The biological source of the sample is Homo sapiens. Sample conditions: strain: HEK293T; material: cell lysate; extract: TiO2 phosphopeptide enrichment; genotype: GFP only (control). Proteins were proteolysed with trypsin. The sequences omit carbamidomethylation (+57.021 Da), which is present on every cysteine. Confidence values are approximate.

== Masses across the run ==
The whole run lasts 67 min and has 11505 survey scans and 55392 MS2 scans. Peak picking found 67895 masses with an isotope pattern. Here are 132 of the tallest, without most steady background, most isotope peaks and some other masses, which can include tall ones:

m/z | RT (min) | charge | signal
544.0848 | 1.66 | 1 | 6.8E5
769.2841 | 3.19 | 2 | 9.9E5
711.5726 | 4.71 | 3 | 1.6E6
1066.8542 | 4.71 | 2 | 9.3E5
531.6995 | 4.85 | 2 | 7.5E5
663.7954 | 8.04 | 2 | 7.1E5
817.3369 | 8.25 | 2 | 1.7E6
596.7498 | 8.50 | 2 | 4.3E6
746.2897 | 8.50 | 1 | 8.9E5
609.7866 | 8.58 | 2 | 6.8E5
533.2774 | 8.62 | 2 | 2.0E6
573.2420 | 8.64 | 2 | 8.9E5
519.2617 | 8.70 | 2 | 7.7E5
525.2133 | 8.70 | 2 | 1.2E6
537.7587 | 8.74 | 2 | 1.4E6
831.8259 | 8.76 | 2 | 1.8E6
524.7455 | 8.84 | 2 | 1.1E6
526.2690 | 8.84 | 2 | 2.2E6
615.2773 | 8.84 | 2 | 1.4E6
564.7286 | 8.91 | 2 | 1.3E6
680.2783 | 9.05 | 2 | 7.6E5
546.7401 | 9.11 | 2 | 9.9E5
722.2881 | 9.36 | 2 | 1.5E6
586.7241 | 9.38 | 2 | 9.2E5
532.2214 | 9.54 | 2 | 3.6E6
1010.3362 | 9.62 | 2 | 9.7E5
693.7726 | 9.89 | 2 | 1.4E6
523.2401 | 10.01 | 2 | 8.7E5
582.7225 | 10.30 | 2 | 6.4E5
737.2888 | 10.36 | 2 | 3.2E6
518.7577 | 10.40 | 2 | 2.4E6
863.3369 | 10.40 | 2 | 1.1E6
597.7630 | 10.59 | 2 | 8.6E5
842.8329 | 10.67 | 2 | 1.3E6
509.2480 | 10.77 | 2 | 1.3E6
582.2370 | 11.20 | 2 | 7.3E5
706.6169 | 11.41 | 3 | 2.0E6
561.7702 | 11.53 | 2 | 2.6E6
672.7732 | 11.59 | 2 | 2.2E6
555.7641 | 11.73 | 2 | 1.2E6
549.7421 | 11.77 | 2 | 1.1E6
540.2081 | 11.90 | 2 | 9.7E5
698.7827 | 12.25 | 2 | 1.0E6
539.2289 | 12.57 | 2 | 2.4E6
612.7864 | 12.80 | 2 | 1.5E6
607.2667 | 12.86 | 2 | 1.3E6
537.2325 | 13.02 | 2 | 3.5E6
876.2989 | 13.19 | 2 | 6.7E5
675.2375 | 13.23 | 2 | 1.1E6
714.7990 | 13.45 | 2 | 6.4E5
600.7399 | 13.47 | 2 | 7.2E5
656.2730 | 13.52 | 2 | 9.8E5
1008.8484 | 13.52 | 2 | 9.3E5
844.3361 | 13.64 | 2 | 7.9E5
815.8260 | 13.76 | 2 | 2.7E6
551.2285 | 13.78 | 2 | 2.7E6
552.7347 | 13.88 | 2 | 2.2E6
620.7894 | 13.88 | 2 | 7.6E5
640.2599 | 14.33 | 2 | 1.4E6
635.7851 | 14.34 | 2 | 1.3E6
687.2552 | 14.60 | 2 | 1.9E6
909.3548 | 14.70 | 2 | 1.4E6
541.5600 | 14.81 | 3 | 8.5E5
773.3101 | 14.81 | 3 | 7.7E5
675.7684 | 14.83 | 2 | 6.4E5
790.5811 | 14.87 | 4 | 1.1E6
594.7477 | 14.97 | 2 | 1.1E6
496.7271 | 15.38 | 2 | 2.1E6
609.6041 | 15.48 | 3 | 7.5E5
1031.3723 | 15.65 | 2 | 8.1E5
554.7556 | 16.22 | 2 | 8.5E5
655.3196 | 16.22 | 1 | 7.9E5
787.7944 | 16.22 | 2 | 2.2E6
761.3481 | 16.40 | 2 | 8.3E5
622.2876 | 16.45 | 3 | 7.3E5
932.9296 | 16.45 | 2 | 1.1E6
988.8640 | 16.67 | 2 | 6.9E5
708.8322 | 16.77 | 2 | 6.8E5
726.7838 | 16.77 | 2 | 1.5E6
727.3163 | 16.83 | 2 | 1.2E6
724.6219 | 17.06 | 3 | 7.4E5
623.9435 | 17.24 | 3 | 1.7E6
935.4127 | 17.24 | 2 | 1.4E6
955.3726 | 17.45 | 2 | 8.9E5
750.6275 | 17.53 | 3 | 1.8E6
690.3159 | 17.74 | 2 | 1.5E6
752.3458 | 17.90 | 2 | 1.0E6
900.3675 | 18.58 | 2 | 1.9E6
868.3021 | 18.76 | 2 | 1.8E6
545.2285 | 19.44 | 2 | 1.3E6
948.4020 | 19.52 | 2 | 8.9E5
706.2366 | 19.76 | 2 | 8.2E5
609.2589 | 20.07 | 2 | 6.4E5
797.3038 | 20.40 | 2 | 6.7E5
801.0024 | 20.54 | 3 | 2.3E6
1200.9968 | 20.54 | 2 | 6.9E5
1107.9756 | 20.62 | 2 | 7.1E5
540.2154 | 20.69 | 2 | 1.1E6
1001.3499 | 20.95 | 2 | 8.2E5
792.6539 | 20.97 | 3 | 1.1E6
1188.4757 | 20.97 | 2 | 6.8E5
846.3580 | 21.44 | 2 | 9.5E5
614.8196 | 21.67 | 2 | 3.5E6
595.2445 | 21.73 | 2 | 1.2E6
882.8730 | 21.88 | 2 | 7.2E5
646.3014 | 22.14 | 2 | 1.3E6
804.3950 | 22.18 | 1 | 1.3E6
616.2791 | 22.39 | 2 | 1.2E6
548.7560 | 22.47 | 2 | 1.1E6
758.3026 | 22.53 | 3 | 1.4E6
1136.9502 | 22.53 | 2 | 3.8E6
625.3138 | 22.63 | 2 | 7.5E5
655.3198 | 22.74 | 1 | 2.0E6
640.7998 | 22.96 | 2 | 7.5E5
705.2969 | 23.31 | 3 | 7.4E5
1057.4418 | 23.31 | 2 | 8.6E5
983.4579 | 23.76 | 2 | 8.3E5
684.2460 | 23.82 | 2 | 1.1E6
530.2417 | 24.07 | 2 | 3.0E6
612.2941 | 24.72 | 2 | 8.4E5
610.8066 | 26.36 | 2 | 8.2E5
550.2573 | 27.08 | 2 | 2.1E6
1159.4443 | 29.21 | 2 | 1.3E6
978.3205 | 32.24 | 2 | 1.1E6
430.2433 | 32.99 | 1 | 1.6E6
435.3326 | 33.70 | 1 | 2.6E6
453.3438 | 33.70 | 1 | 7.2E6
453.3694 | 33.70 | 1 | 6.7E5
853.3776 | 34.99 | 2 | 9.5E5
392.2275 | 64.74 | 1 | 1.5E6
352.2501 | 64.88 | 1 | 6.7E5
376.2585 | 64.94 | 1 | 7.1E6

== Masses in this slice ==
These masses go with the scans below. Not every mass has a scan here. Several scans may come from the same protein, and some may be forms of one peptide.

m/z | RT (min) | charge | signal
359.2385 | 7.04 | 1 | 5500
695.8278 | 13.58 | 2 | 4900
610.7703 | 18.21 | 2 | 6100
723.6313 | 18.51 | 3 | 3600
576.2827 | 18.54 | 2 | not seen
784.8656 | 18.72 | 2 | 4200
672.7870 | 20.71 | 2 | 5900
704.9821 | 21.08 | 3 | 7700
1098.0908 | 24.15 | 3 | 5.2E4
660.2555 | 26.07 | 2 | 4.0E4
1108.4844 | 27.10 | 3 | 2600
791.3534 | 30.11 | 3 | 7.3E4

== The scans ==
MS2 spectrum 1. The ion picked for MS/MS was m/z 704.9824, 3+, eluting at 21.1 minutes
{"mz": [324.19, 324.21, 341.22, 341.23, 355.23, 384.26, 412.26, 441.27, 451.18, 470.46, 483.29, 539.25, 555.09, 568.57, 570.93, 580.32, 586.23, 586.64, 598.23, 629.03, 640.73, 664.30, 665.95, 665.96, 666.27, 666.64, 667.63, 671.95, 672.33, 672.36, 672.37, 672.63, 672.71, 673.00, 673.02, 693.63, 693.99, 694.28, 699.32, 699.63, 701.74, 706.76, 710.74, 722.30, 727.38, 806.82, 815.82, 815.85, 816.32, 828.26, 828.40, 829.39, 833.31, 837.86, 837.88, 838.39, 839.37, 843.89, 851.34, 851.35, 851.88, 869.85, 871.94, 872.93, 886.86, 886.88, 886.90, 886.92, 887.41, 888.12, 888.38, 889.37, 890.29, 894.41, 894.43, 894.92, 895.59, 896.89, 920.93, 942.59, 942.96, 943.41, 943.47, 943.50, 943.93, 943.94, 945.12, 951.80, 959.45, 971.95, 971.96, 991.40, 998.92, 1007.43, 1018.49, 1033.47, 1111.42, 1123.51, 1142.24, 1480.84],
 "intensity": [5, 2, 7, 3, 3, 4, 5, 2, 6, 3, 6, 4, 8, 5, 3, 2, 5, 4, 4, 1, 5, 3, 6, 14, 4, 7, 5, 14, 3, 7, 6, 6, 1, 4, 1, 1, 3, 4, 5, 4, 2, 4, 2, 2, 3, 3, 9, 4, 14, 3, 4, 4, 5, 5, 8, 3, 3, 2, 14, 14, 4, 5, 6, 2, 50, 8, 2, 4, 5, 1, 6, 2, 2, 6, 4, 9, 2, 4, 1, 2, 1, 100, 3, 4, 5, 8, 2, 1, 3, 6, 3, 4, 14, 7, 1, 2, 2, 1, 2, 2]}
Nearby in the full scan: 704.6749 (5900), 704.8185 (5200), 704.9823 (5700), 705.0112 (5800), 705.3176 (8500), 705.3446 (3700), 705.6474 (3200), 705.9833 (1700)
Explained peaks:
664.30: y5
539.25: y8++ +QER
694.28: y10++ +ET[Phospho]
815.82: y12++ +NE
851.34: y13++ +A
886.86: y14++ +A
943.41: y15++ +I
1007.43: y16++ +Q
671.95: y16+++
341.22: b3 +VQI
412.26: b4 +A
483.29: b5 +A
806.82: y12-H2O++
837.88: y14-H3PO4++
894.41: y15-H3PO4++
998.92: y16-NH3++
324.19: b3-NH3
580.32: b6-NH3
838.39: b8-NH3
384.26: a4
699.32: p-NH3+++
816.32: y12++ 13C
894.92: y15-H3PO4++ 13C
Sequence: VQIAANEET[Phospho]QEREEQMK
Estimated confidence: high, 99%
Source protein: Nuclear autoantigenic sperm protein (NASP, P49321)

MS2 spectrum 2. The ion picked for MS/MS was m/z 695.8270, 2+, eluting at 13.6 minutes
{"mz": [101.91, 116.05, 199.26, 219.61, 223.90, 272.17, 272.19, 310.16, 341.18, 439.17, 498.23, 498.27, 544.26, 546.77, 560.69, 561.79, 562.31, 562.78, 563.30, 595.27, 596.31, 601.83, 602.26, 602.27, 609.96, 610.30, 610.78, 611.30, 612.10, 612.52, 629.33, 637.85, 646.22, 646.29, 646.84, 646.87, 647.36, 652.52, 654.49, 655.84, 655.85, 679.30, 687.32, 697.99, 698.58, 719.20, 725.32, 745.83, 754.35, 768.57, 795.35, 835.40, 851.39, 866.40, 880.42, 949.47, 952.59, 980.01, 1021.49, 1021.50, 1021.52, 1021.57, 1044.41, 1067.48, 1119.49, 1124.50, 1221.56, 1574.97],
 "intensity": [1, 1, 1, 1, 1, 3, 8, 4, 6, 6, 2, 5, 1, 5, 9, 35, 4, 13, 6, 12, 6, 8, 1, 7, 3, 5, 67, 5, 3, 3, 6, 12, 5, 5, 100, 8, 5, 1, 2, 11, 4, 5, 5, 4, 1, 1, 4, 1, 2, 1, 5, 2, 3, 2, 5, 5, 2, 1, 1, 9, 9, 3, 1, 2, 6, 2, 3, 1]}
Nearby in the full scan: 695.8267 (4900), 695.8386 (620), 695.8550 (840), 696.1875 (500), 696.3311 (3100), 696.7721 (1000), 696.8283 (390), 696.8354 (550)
Explained peaks:
795.35: y6
596.31: b6
1119.49: b10
1021.50: b10-H3PO4
646.84: p-H3PO4++
687.32: p-NH3++
Sequence: KGSVSHDT[Phospho]VQPR
Estimated confidence: very low, 35%
Also possible: KGSVS[Phospho]HDTVQPR (very low, 15%); KGS[Phospho]VSHDTVQPR (very low, 5%)
Source protein: RalBP1-associated Eps domain-containing protein 1 (REPS1, Q96D71), if the peptide is right

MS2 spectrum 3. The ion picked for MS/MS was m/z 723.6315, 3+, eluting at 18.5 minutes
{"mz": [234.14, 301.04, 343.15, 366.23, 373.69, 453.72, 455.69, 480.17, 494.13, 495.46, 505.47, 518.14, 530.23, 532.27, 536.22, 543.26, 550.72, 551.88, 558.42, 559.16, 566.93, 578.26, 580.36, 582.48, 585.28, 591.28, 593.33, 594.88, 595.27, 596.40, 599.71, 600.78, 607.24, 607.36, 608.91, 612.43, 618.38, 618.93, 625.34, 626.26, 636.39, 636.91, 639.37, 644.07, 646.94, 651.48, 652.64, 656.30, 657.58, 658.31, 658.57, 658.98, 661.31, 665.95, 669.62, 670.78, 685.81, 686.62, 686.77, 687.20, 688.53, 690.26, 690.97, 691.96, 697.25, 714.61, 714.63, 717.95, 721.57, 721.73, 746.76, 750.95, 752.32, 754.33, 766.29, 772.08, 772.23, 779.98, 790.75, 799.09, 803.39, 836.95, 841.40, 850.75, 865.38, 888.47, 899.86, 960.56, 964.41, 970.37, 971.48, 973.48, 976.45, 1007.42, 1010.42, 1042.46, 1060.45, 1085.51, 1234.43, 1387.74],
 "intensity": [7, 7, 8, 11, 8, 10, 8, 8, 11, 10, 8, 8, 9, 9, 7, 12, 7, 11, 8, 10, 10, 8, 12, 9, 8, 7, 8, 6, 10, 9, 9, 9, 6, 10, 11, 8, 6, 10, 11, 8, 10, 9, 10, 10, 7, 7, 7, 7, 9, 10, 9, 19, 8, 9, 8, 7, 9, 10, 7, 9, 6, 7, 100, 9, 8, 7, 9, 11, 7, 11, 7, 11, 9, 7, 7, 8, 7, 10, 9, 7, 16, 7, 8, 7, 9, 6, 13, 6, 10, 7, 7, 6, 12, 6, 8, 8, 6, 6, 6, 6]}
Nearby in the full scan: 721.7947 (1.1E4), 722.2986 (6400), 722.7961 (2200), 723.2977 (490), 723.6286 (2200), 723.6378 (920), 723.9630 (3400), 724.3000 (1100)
Explained peaks:
532.27: y4
661.31: y5 +E
803.39: y7 +AA
971.48: y9 +PA
1085.51: y11 +GG
543.26: y11++
752.32: y15++
599.71: b12++
591.28: y13-H2O++
550.72: b12-H3PO4++
690.97: p-H3PO4+++
717.95: p-NH3+++
Sequence: TGSRPS[Phospho]S[Phospho]HGGGGPAAAEEEVR
Estimated confidence: very low, 25%
Also possible: TGS[Phospho]RPSS[Phospho]HGGGGPAAAEEEVR (very low, 25%); T[Phospho]GSRPSS[Phospho]HGGGGPAAAEEEVR (very low, 20%); TGS[Phospho]RPS[Phospho]SHGGGGPAAAEEEVR (very low, 5%)
Source protein: Diacylglycerol O-acyltransferase 1 (DGAT1, O75907), if the peptide is right

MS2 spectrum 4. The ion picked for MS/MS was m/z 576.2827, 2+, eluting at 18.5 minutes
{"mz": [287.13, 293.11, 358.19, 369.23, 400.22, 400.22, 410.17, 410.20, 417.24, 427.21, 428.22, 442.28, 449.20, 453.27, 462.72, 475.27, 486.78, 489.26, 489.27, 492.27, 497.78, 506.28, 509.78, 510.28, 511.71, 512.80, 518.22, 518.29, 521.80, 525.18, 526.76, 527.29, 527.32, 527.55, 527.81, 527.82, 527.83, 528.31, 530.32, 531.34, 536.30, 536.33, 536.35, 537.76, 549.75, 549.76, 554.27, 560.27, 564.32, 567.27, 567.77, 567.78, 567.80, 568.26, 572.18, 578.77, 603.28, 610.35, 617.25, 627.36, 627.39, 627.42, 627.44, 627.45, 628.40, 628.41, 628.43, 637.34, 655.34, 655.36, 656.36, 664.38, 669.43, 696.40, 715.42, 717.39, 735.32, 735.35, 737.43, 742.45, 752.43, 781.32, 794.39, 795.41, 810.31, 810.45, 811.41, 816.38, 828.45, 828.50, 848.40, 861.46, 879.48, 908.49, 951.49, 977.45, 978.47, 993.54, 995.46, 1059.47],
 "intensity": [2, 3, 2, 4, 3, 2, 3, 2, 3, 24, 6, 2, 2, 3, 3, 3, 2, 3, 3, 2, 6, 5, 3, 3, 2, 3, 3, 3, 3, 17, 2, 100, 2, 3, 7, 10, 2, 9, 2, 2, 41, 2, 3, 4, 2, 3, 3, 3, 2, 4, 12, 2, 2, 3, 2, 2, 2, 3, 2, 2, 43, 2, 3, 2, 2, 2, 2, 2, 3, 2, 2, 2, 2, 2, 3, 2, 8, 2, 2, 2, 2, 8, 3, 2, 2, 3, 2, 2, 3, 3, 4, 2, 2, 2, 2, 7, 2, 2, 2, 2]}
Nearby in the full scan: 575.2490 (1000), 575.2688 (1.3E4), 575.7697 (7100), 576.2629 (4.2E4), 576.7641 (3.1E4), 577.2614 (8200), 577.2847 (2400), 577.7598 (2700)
Explained peaks:
530.32: y4
627.39: y5 +P
794.39: y6 +S[Phospho]
358.19: b3 +SRN
525.18: b4 +S[Phospho]
735.32: b6 +PL
848.40: b7 +L
977.45: b8 +E
287.13: y2-NH3
400.22: y3-NH3
610.35: y5-NH3
696.40: y6-H3PO4
810.45: y7-H3PO4
427.21: b4-H3PO4
637.34: b6-H3PO4
879.48: b8-H3PO4
527.29: p-H3PO4++
567.27: p-H2O++
567.77: p-NH3++
Sequence: SRNS[Phospho]PLLER
Estimated confidence: high, 98%
Source protein: Serine/threonine-protein kinase MARK2 (MARK2, Q7KZI7)

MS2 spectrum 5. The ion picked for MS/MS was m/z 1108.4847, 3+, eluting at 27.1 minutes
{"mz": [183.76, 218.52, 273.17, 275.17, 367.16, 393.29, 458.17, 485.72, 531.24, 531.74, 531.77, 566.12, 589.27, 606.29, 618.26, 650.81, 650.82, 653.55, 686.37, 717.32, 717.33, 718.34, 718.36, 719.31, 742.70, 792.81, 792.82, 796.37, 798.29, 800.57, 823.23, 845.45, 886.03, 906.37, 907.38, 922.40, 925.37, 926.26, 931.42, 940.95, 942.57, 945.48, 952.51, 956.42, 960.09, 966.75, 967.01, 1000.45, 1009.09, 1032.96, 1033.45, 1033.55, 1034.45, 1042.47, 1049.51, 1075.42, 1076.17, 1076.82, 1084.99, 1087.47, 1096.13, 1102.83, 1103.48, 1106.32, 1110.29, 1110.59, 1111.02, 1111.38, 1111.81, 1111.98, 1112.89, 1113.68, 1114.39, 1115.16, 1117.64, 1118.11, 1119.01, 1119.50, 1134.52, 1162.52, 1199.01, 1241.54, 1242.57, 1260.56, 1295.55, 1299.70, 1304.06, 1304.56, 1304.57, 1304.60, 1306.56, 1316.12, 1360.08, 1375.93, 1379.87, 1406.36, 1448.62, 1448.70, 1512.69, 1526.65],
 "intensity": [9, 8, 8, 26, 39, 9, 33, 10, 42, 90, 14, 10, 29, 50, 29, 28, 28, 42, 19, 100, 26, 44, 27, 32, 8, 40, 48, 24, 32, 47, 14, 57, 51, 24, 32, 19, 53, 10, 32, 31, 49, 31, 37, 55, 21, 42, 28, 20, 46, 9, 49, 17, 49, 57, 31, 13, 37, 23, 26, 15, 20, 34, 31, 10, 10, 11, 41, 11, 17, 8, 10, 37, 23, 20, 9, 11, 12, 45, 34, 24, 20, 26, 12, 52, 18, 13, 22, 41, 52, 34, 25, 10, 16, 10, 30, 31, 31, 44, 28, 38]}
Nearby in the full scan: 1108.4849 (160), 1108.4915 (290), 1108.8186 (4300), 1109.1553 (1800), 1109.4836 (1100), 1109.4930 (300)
Explained peaks:
275.17: y2 +QK
531.24: y9++
650.81: y12++ +PAA
906.37: y17++
1032.96: y20++ +PGV
1162.52: y23++ +SAT
1304.06: y26++ +PDA
589.27: b5
717.33: b6 +Q
1000.45: b9 +PDA
1087.47: b10 +S
1512.69: b15
1295.55: y26-NH3++
796.37: b7-H2O
1241.54: b12-H2O
1102.83: p-NH3+++
1304.56: y26++ 13C
1304.57: y26++ 13C
Sequence: SIVECQPDASATPGVGTADS[Phospho]PAAPTDSRDDQK
Estimated confidence: fairly high, 85%
Source protein: Treslin (TICRR, Q7Z2Z1)

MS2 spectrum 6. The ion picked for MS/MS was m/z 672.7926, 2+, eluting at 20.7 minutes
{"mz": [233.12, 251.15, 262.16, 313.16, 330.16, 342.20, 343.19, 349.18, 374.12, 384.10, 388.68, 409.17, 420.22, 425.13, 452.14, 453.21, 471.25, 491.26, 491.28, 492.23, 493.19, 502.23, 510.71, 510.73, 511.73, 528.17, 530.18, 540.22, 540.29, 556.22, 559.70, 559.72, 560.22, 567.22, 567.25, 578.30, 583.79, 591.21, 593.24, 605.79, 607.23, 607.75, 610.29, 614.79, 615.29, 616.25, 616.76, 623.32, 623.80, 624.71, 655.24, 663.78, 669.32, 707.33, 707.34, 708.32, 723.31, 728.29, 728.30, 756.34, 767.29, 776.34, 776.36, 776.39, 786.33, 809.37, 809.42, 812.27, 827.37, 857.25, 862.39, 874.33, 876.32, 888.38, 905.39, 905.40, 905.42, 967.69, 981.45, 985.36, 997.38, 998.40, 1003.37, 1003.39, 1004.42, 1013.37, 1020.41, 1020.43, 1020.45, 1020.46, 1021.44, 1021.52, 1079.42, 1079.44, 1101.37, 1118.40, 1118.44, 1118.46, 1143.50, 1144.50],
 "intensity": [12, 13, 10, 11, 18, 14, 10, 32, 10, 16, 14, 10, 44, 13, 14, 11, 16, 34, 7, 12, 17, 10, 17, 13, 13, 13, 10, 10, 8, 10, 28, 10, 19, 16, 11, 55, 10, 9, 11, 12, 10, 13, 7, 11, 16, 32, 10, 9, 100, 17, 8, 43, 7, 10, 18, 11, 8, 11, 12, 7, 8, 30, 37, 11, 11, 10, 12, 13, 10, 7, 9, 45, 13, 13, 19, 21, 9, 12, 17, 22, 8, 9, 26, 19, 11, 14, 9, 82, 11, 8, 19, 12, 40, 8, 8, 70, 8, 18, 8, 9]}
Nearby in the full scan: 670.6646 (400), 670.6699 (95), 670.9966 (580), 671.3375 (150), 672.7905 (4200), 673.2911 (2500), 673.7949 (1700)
Explained peaks:
420.22: y4
491.26: y5 +A
578.30: y6 +S
707.33: y7 +E
874.33: y8 +S[Phospho]
1003.37: y9 +E
1118.40: y10 +D
559.70: y10++
616.25: y11++ +L
342.20: b3 +LLD
471.25: b4 +E
767.29: b6 +S[Phospho]E
776.36: y8-H3PO4
388.68: y8-H3PO4++
905.40: y9-H3PO4
985.36: y9-H2O
453.21: y9-H3PO4++
493.19: y9-H2O++
1020.43: y10-H3PO4
1101.37: y10-NH3
510.71: y10-H3PO4++
567.25: y11-H3PO4++
756.34: b7-H3PO4
827.37: b8-H3PO4
623.80: p-H3PO4++
663.78: p-H2O++
Sequence: LLDES[Phospho]ESAASSR
Estimated confidence: high, 99%
Source protein: Mesoderm induction early response protein 1 (MIER1, Q8N108)

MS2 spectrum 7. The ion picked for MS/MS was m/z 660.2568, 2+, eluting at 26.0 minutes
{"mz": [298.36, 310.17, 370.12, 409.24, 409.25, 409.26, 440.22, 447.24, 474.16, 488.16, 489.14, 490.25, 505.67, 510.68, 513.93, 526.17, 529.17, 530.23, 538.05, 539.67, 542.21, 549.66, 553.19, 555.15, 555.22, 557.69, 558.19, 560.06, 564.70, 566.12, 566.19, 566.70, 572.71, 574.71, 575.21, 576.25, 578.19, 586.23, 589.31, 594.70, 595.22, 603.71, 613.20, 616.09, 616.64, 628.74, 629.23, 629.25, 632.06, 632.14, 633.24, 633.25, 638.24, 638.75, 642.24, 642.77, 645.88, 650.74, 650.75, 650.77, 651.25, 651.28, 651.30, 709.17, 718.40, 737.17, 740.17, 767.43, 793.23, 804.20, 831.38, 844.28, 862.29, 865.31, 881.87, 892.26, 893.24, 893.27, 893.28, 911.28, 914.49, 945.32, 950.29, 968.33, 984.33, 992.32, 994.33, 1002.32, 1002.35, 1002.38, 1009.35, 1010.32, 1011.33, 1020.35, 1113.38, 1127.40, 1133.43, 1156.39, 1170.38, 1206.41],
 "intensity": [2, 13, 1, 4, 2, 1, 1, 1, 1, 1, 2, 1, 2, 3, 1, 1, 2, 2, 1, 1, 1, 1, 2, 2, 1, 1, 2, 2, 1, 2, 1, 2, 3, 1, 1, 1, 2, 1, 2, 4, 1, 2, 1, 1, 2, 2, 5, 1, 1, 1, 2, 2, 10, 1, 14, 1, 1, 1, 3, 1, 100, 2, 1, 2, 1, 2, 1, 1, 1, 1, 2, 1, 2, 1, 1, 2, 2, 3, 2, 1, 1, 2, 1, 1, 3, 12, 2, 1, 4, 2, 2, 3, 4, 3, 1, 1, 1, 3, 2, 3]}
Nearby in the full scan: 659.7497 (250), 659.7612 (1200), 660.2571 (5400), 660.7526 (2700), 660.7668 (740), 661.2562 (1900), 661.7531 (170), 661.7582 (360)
Explained peaks:
310.17: y2 +YK
409.25: y3 +V
1020.35: y8
510.68: y8++
575.21: y9++ +E
1206.41: y10 +G
603.71: y10++
1010.32: b9
945.32: y7-H2O
1002.35: y8-H2O
566.19: y9-H2O++
594.70: y10-H2O++
893.24: b8-H2O
992.32: b9-H2O
651.25: p-H2O++
1011.33: b9 13C
Sequence: LGEGS[Phospho]Y[Phospho]GSVYK
Estimated confidence: low, 60%
Also possible: LGEGSY[Phospho]GS[Phospho]VYK (very low, 15%); LGEGS[Phospho]YGS[Phospho]VYK (very low, 10%)
Source protein: Serine/threonine-protein kinase 4 (STK4, Q13043)

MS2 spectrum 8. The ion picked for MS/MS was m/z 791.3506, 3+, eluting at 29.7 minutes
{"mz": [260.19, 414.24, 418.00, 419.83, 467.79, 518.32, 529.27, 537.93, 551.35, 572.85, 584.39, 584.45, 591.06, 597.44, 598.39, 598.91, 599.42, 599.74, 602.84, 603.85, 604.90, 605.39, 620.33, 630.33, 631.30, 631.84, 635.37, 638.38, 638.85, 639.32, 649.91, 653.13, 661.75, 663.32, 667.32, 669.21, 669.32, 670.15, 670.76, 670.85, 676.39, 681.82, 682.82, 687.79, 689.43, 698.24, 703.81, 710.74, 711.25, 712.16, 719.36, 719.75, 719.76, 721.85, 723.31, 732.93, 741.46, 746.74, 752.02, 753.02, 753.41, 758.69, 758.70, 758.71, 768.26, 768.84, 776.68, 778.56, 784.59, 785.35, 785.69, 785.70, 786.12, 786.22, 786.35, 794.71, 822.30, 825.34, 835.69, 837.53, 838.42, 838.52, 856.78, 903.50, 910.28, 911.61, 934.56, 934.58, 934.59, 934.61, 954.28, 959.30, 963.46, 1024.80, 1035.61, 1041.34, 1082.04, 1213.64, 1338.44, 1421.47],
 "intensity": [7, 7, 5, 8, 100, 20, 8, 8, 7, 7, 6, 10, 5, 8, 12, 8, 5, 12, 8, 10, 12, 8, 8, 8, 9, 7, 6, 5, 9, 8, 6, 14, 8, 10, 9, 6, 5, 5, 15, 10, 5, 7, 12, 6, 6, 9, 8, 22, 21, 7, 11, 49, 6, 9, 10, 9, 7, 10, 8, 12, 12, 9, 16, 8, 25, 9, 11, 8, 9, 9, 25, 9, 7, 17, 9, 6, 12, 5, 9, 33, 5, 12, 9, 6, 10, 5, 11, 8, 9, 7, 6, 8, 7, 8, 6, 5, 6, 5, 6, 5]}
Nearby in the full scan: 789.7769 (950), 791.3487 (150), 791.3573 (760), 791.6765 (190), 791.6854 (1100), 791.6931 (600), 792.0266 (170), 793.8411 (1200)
Explained peaks:
598.39: y5
837.53: y8 +PAA
934.58: y9 +P
467.79: y9++
1035.61: y10 +T
518.32: y10++
414.24: b3 +KRE
630.33: b5 +SE
669.21: b10++
719.75: b11++ +T
768.26: b12++ +P
631.84: y12-NH3++
1421.47: b11-NH3
670.76: b11-H3PO4++
710.74: b11-H2O++
758.70: p-H3PO4+++
785.35: p-H2O+++
785.69: p-NH3+++
Sequence: KRESES[Phospho]ES[Phospho]DETPPAAPQLIK
Estimated confidence: low, 50%
Also possible: KRES[Phospho]ESES[Phospho]DETPPAAPQLIK (very low, 25%); KRES[Phospho]ES[Phospho]ESDETPPAAPQLIK (very low, 15%)
Source protein: H/ACA ribonucleoprotein complex subunit DKC1 (DKC1, O60832)

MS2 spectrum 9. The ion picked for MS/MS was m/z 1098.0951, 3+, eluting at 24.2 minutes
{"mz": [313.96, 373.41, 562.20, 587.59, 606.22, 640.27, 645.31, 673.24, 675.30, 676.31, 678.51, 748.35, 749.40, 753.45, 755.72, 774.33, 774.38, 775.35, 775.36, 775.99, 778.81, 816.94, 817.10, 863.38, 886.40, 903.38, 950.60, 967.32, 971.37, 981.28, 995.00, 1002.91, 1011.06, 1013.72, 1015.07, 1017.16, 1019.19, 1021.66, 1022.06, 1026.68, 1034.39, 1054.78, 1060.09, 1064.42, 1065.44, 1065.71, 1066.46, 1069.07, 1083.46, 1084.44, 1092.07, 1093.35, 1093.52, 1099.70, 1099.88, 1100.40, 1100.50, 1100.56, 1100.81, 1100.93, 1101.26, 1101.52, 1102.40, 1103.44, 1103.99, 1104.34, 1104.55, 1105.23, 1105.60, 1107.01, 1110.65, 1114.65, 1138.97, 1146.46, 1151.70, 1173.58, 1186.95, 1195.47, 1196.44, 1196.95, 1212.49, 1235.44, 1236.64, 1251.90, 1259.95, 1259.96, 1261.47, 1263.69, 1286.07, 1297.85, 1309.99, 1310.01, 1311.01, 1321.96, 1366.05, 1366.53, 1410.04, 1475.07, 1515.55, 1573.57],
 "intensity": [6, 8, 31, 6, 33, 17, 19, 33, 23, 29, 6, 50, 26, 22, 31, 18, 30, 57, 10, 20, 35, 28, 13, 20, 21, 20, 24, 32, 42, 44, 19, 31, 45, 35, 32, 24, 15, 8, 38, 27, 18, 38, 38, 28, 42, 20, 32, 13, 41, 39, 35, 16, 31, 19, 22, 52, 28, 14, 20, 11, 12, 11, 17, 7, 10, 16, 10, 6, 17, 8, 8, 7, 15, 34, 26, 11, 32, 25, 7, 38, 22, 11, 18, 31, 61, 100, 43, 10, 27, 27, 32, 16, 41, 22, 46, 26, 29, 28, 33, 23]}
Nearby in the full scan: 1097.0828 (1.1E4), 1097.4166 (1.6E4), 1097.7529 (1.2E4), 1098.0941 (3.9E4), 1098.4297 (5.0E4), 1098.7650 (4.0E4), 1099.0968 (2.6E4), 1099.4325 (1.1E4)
Explained peaks:
748.35: y6
863.38: y7 +D
673.24: y11++
1259.96: y21++
1366.05: y23++ +LV
562.20: b5
903.38: b8 +LVE
1573.57: b27++
1103.44: y9-H2O
1146.46: y20-H3PO4++
1186.95: y20-NH3++
1410.04: b25-H3PO4++
1065.44: p-H3PO4+++
1092.07: p-H2O+++
Sequence: TEDESLVENNDNIDETEGS[Phospho]EEDDKENDK
Estimated confidence: medium, 80%
Also possible: TEDESLVENNDNIDET[Phospho]EGSEEDDKENDK (very low, 10%)
Source protein: a variant or close relative of Nuclear autoantigenic sperm protein (NASP, P49321)

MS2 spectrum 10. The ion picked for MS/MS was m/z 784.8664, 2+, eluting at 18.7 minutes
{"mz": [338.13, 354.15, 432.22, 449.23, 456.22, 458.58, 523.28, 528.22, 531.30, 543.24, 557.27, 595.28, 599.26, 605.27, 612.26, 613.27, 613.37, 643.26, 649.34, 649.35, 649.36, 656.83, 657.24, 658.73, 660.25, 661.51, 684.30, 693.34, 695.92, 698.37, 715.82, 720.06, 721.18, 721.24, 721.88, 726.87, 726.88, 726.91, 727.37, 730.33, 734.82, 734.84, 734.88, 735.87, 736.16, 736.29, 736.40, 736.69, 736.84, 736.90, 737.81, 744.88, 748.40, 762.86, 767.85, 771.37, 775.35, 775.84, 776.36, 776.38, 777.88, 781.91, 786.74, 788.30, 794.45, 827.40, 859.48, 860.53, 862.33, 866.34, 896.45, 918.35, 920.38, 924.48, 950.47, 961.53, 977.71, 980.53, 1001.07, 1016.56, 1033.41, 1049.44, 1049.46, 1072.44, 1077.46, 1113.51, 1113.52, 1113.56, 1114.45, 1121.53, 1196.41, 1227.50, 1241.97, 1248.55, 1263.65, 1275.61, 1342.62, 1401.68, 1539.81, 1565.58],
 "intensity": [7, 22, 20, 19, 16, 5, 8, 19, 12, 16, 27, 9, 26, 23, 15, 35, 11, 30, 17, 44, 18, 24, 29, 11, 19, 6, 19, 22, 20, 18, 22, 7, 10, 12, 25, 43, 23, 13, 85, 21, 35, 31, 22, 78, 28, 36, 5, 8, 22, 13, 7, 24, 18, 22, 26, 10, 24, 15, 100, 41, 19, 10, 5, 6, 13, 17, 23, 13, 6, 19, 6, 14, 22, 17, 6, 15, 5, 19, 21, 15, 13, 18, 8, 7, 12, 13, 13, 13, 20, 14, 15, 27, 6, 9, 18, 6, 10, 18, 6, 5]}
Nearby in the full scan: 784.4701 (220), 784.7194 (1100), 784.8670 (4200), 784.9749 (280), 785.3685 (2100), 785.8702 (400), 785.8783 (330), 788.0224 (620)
Explained peaks:
449.23: y4
649.35: y6 +TV
859.48: y8 +PI
1113.52: y10 +SS[Phospho]
557.27: y10++
1342.62: y12 +TQ
456.22: b4
543.24: b5 +S
920.38: b8 +S[Phospho]PI
1248.55: b11 +TVQ
612.26: b6-H3PO4
735.87: p-H3PO4++
776.36: p-NH3++
Sequence: PETQSS[Phospho]PITVQSSK
Estimated confidence: low, 40%
Source protein: Integrator complex subunit 12 (INTS12, Q96CB8), if the peptide is right

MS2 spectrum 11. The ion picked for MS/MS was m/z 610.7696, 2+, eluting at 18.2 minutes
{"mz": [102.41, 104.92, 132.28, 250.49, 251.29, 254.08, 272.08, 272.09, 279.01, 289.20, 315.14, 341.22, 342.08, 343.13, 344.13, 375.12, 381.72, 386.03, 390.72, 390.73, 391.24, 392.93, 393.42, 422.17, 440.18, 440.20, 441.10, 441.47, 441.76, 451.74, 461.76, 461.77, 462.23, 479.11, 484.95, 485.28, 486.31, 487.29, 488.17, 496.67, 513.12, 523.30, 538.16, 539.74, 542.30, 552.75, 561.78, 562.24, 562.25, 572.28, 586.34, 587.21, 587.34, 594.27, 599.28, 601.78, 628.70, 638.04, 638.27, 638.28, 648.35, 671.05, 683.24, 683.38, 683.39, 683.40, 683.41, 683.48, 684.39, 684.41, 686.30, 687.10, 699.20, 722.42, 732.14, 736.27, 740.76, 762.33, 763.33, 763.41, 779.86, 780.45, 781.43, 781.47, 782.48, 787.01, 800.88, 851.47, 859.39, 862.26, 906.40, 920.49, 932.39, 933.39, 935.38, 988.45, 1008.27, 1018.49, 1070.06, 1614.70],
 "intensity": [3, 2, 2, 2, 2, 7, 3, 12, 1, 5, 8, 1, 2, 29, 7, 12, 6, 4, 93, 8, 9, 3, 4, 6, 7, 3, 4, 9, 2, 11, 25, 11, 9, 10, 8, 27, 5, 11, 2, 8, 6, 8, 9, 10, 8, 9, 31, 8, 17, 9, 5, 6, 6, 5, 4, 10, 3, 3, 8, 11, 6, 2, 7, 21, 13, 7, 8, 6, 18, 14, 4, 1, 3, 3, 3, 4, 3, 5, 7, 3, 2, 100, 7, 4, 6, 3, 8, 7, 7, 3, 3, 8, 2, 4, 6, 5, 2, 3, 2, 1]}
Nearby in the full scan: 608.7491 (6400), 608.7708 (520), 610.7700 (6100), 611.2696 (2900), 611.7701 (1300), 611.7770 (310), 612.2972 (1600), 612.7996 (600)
Explained peaks:
485.28: y4
586.34: y5 +T
683.39: y6 +P
780.45: y7 +P
390.72: y7++
851.47: y8 +A
1018.49: y9 +S[Phospho]
441.10: b4
538.16: b5 +P
736.27: b7 +PT
932.39: b9 +PV
763.41: y7-NH3
381.72: y7-H2O++
920.49: y9-H3PO4
272.09: b3-H3PO4
343.13: b4-H3PO4
440.18: b5-H3PO4
638.28: b7-H3PO4
561.78: p-H3PO4++
Sequence: SDS[Phospho]APPTPVNR
Estimated confidence: medium, 70%
Also possible: S[Phospho]DSAPPTPVNR (very low, 30%)
Source protein: Ral GTPase-activating protein subunit beta (RALGAPB, Q86X10)

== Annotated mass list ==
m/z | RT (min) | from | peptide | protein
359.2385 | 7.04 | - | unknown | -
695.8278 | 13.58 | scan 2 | KGSVSHDT[Phospho]VQPR (only a guess) | REPS1, if the peptide is right
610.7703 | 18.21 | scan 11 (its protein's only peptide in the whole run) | SDS[Phospho]APPTPVNR (site uncertain) | RALGAPB (rests on one peptide)
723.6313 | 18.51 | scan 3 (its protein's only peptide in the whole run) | TGSRPS[Phospho]S[Phospho]HGGGGPAAAEEEVR (only a guess) | DGAT1, if the peptide is right (rests on one peptide)
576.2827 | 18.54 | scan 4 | SRNS[Phospho]PLLER | MARK2
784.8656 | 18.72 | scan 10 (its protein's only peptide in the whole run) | PETQSS[Phospho]PITVQSSK (only a guess) | INTS12, if the peptide is right (rests on one peptide)
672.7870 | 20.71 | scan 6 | LLDES[Phospho]ESAASSR | MIER1
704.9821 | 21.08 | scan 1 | VQIAANEET[Phospho]QEREEQMK | NASP
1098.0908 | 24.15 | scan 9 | TEDESLVENNDNIDETEGS[Phospho]EEDDKENDK (site uncertain) | a variant or close relative of NASP
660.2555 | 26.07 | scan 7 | LGEGS[Phospho]Y[Phospho]GSVYK (site uncertain) | STK4
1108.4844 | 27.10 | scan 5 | SIVECQPDASATPGVGTADS[Phospho]PAAPTDSRDDQK | TICRR
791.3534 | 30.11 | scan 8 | KRESES[Phospho]ES[Phospho]DETPPAAPQLIK (site uncertain) | DKC1

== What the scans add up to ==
- Scans 1 and 9: 2 peptides of Nuclear autoantigenic sperm protein (NASP, P49321) or of its close relatives.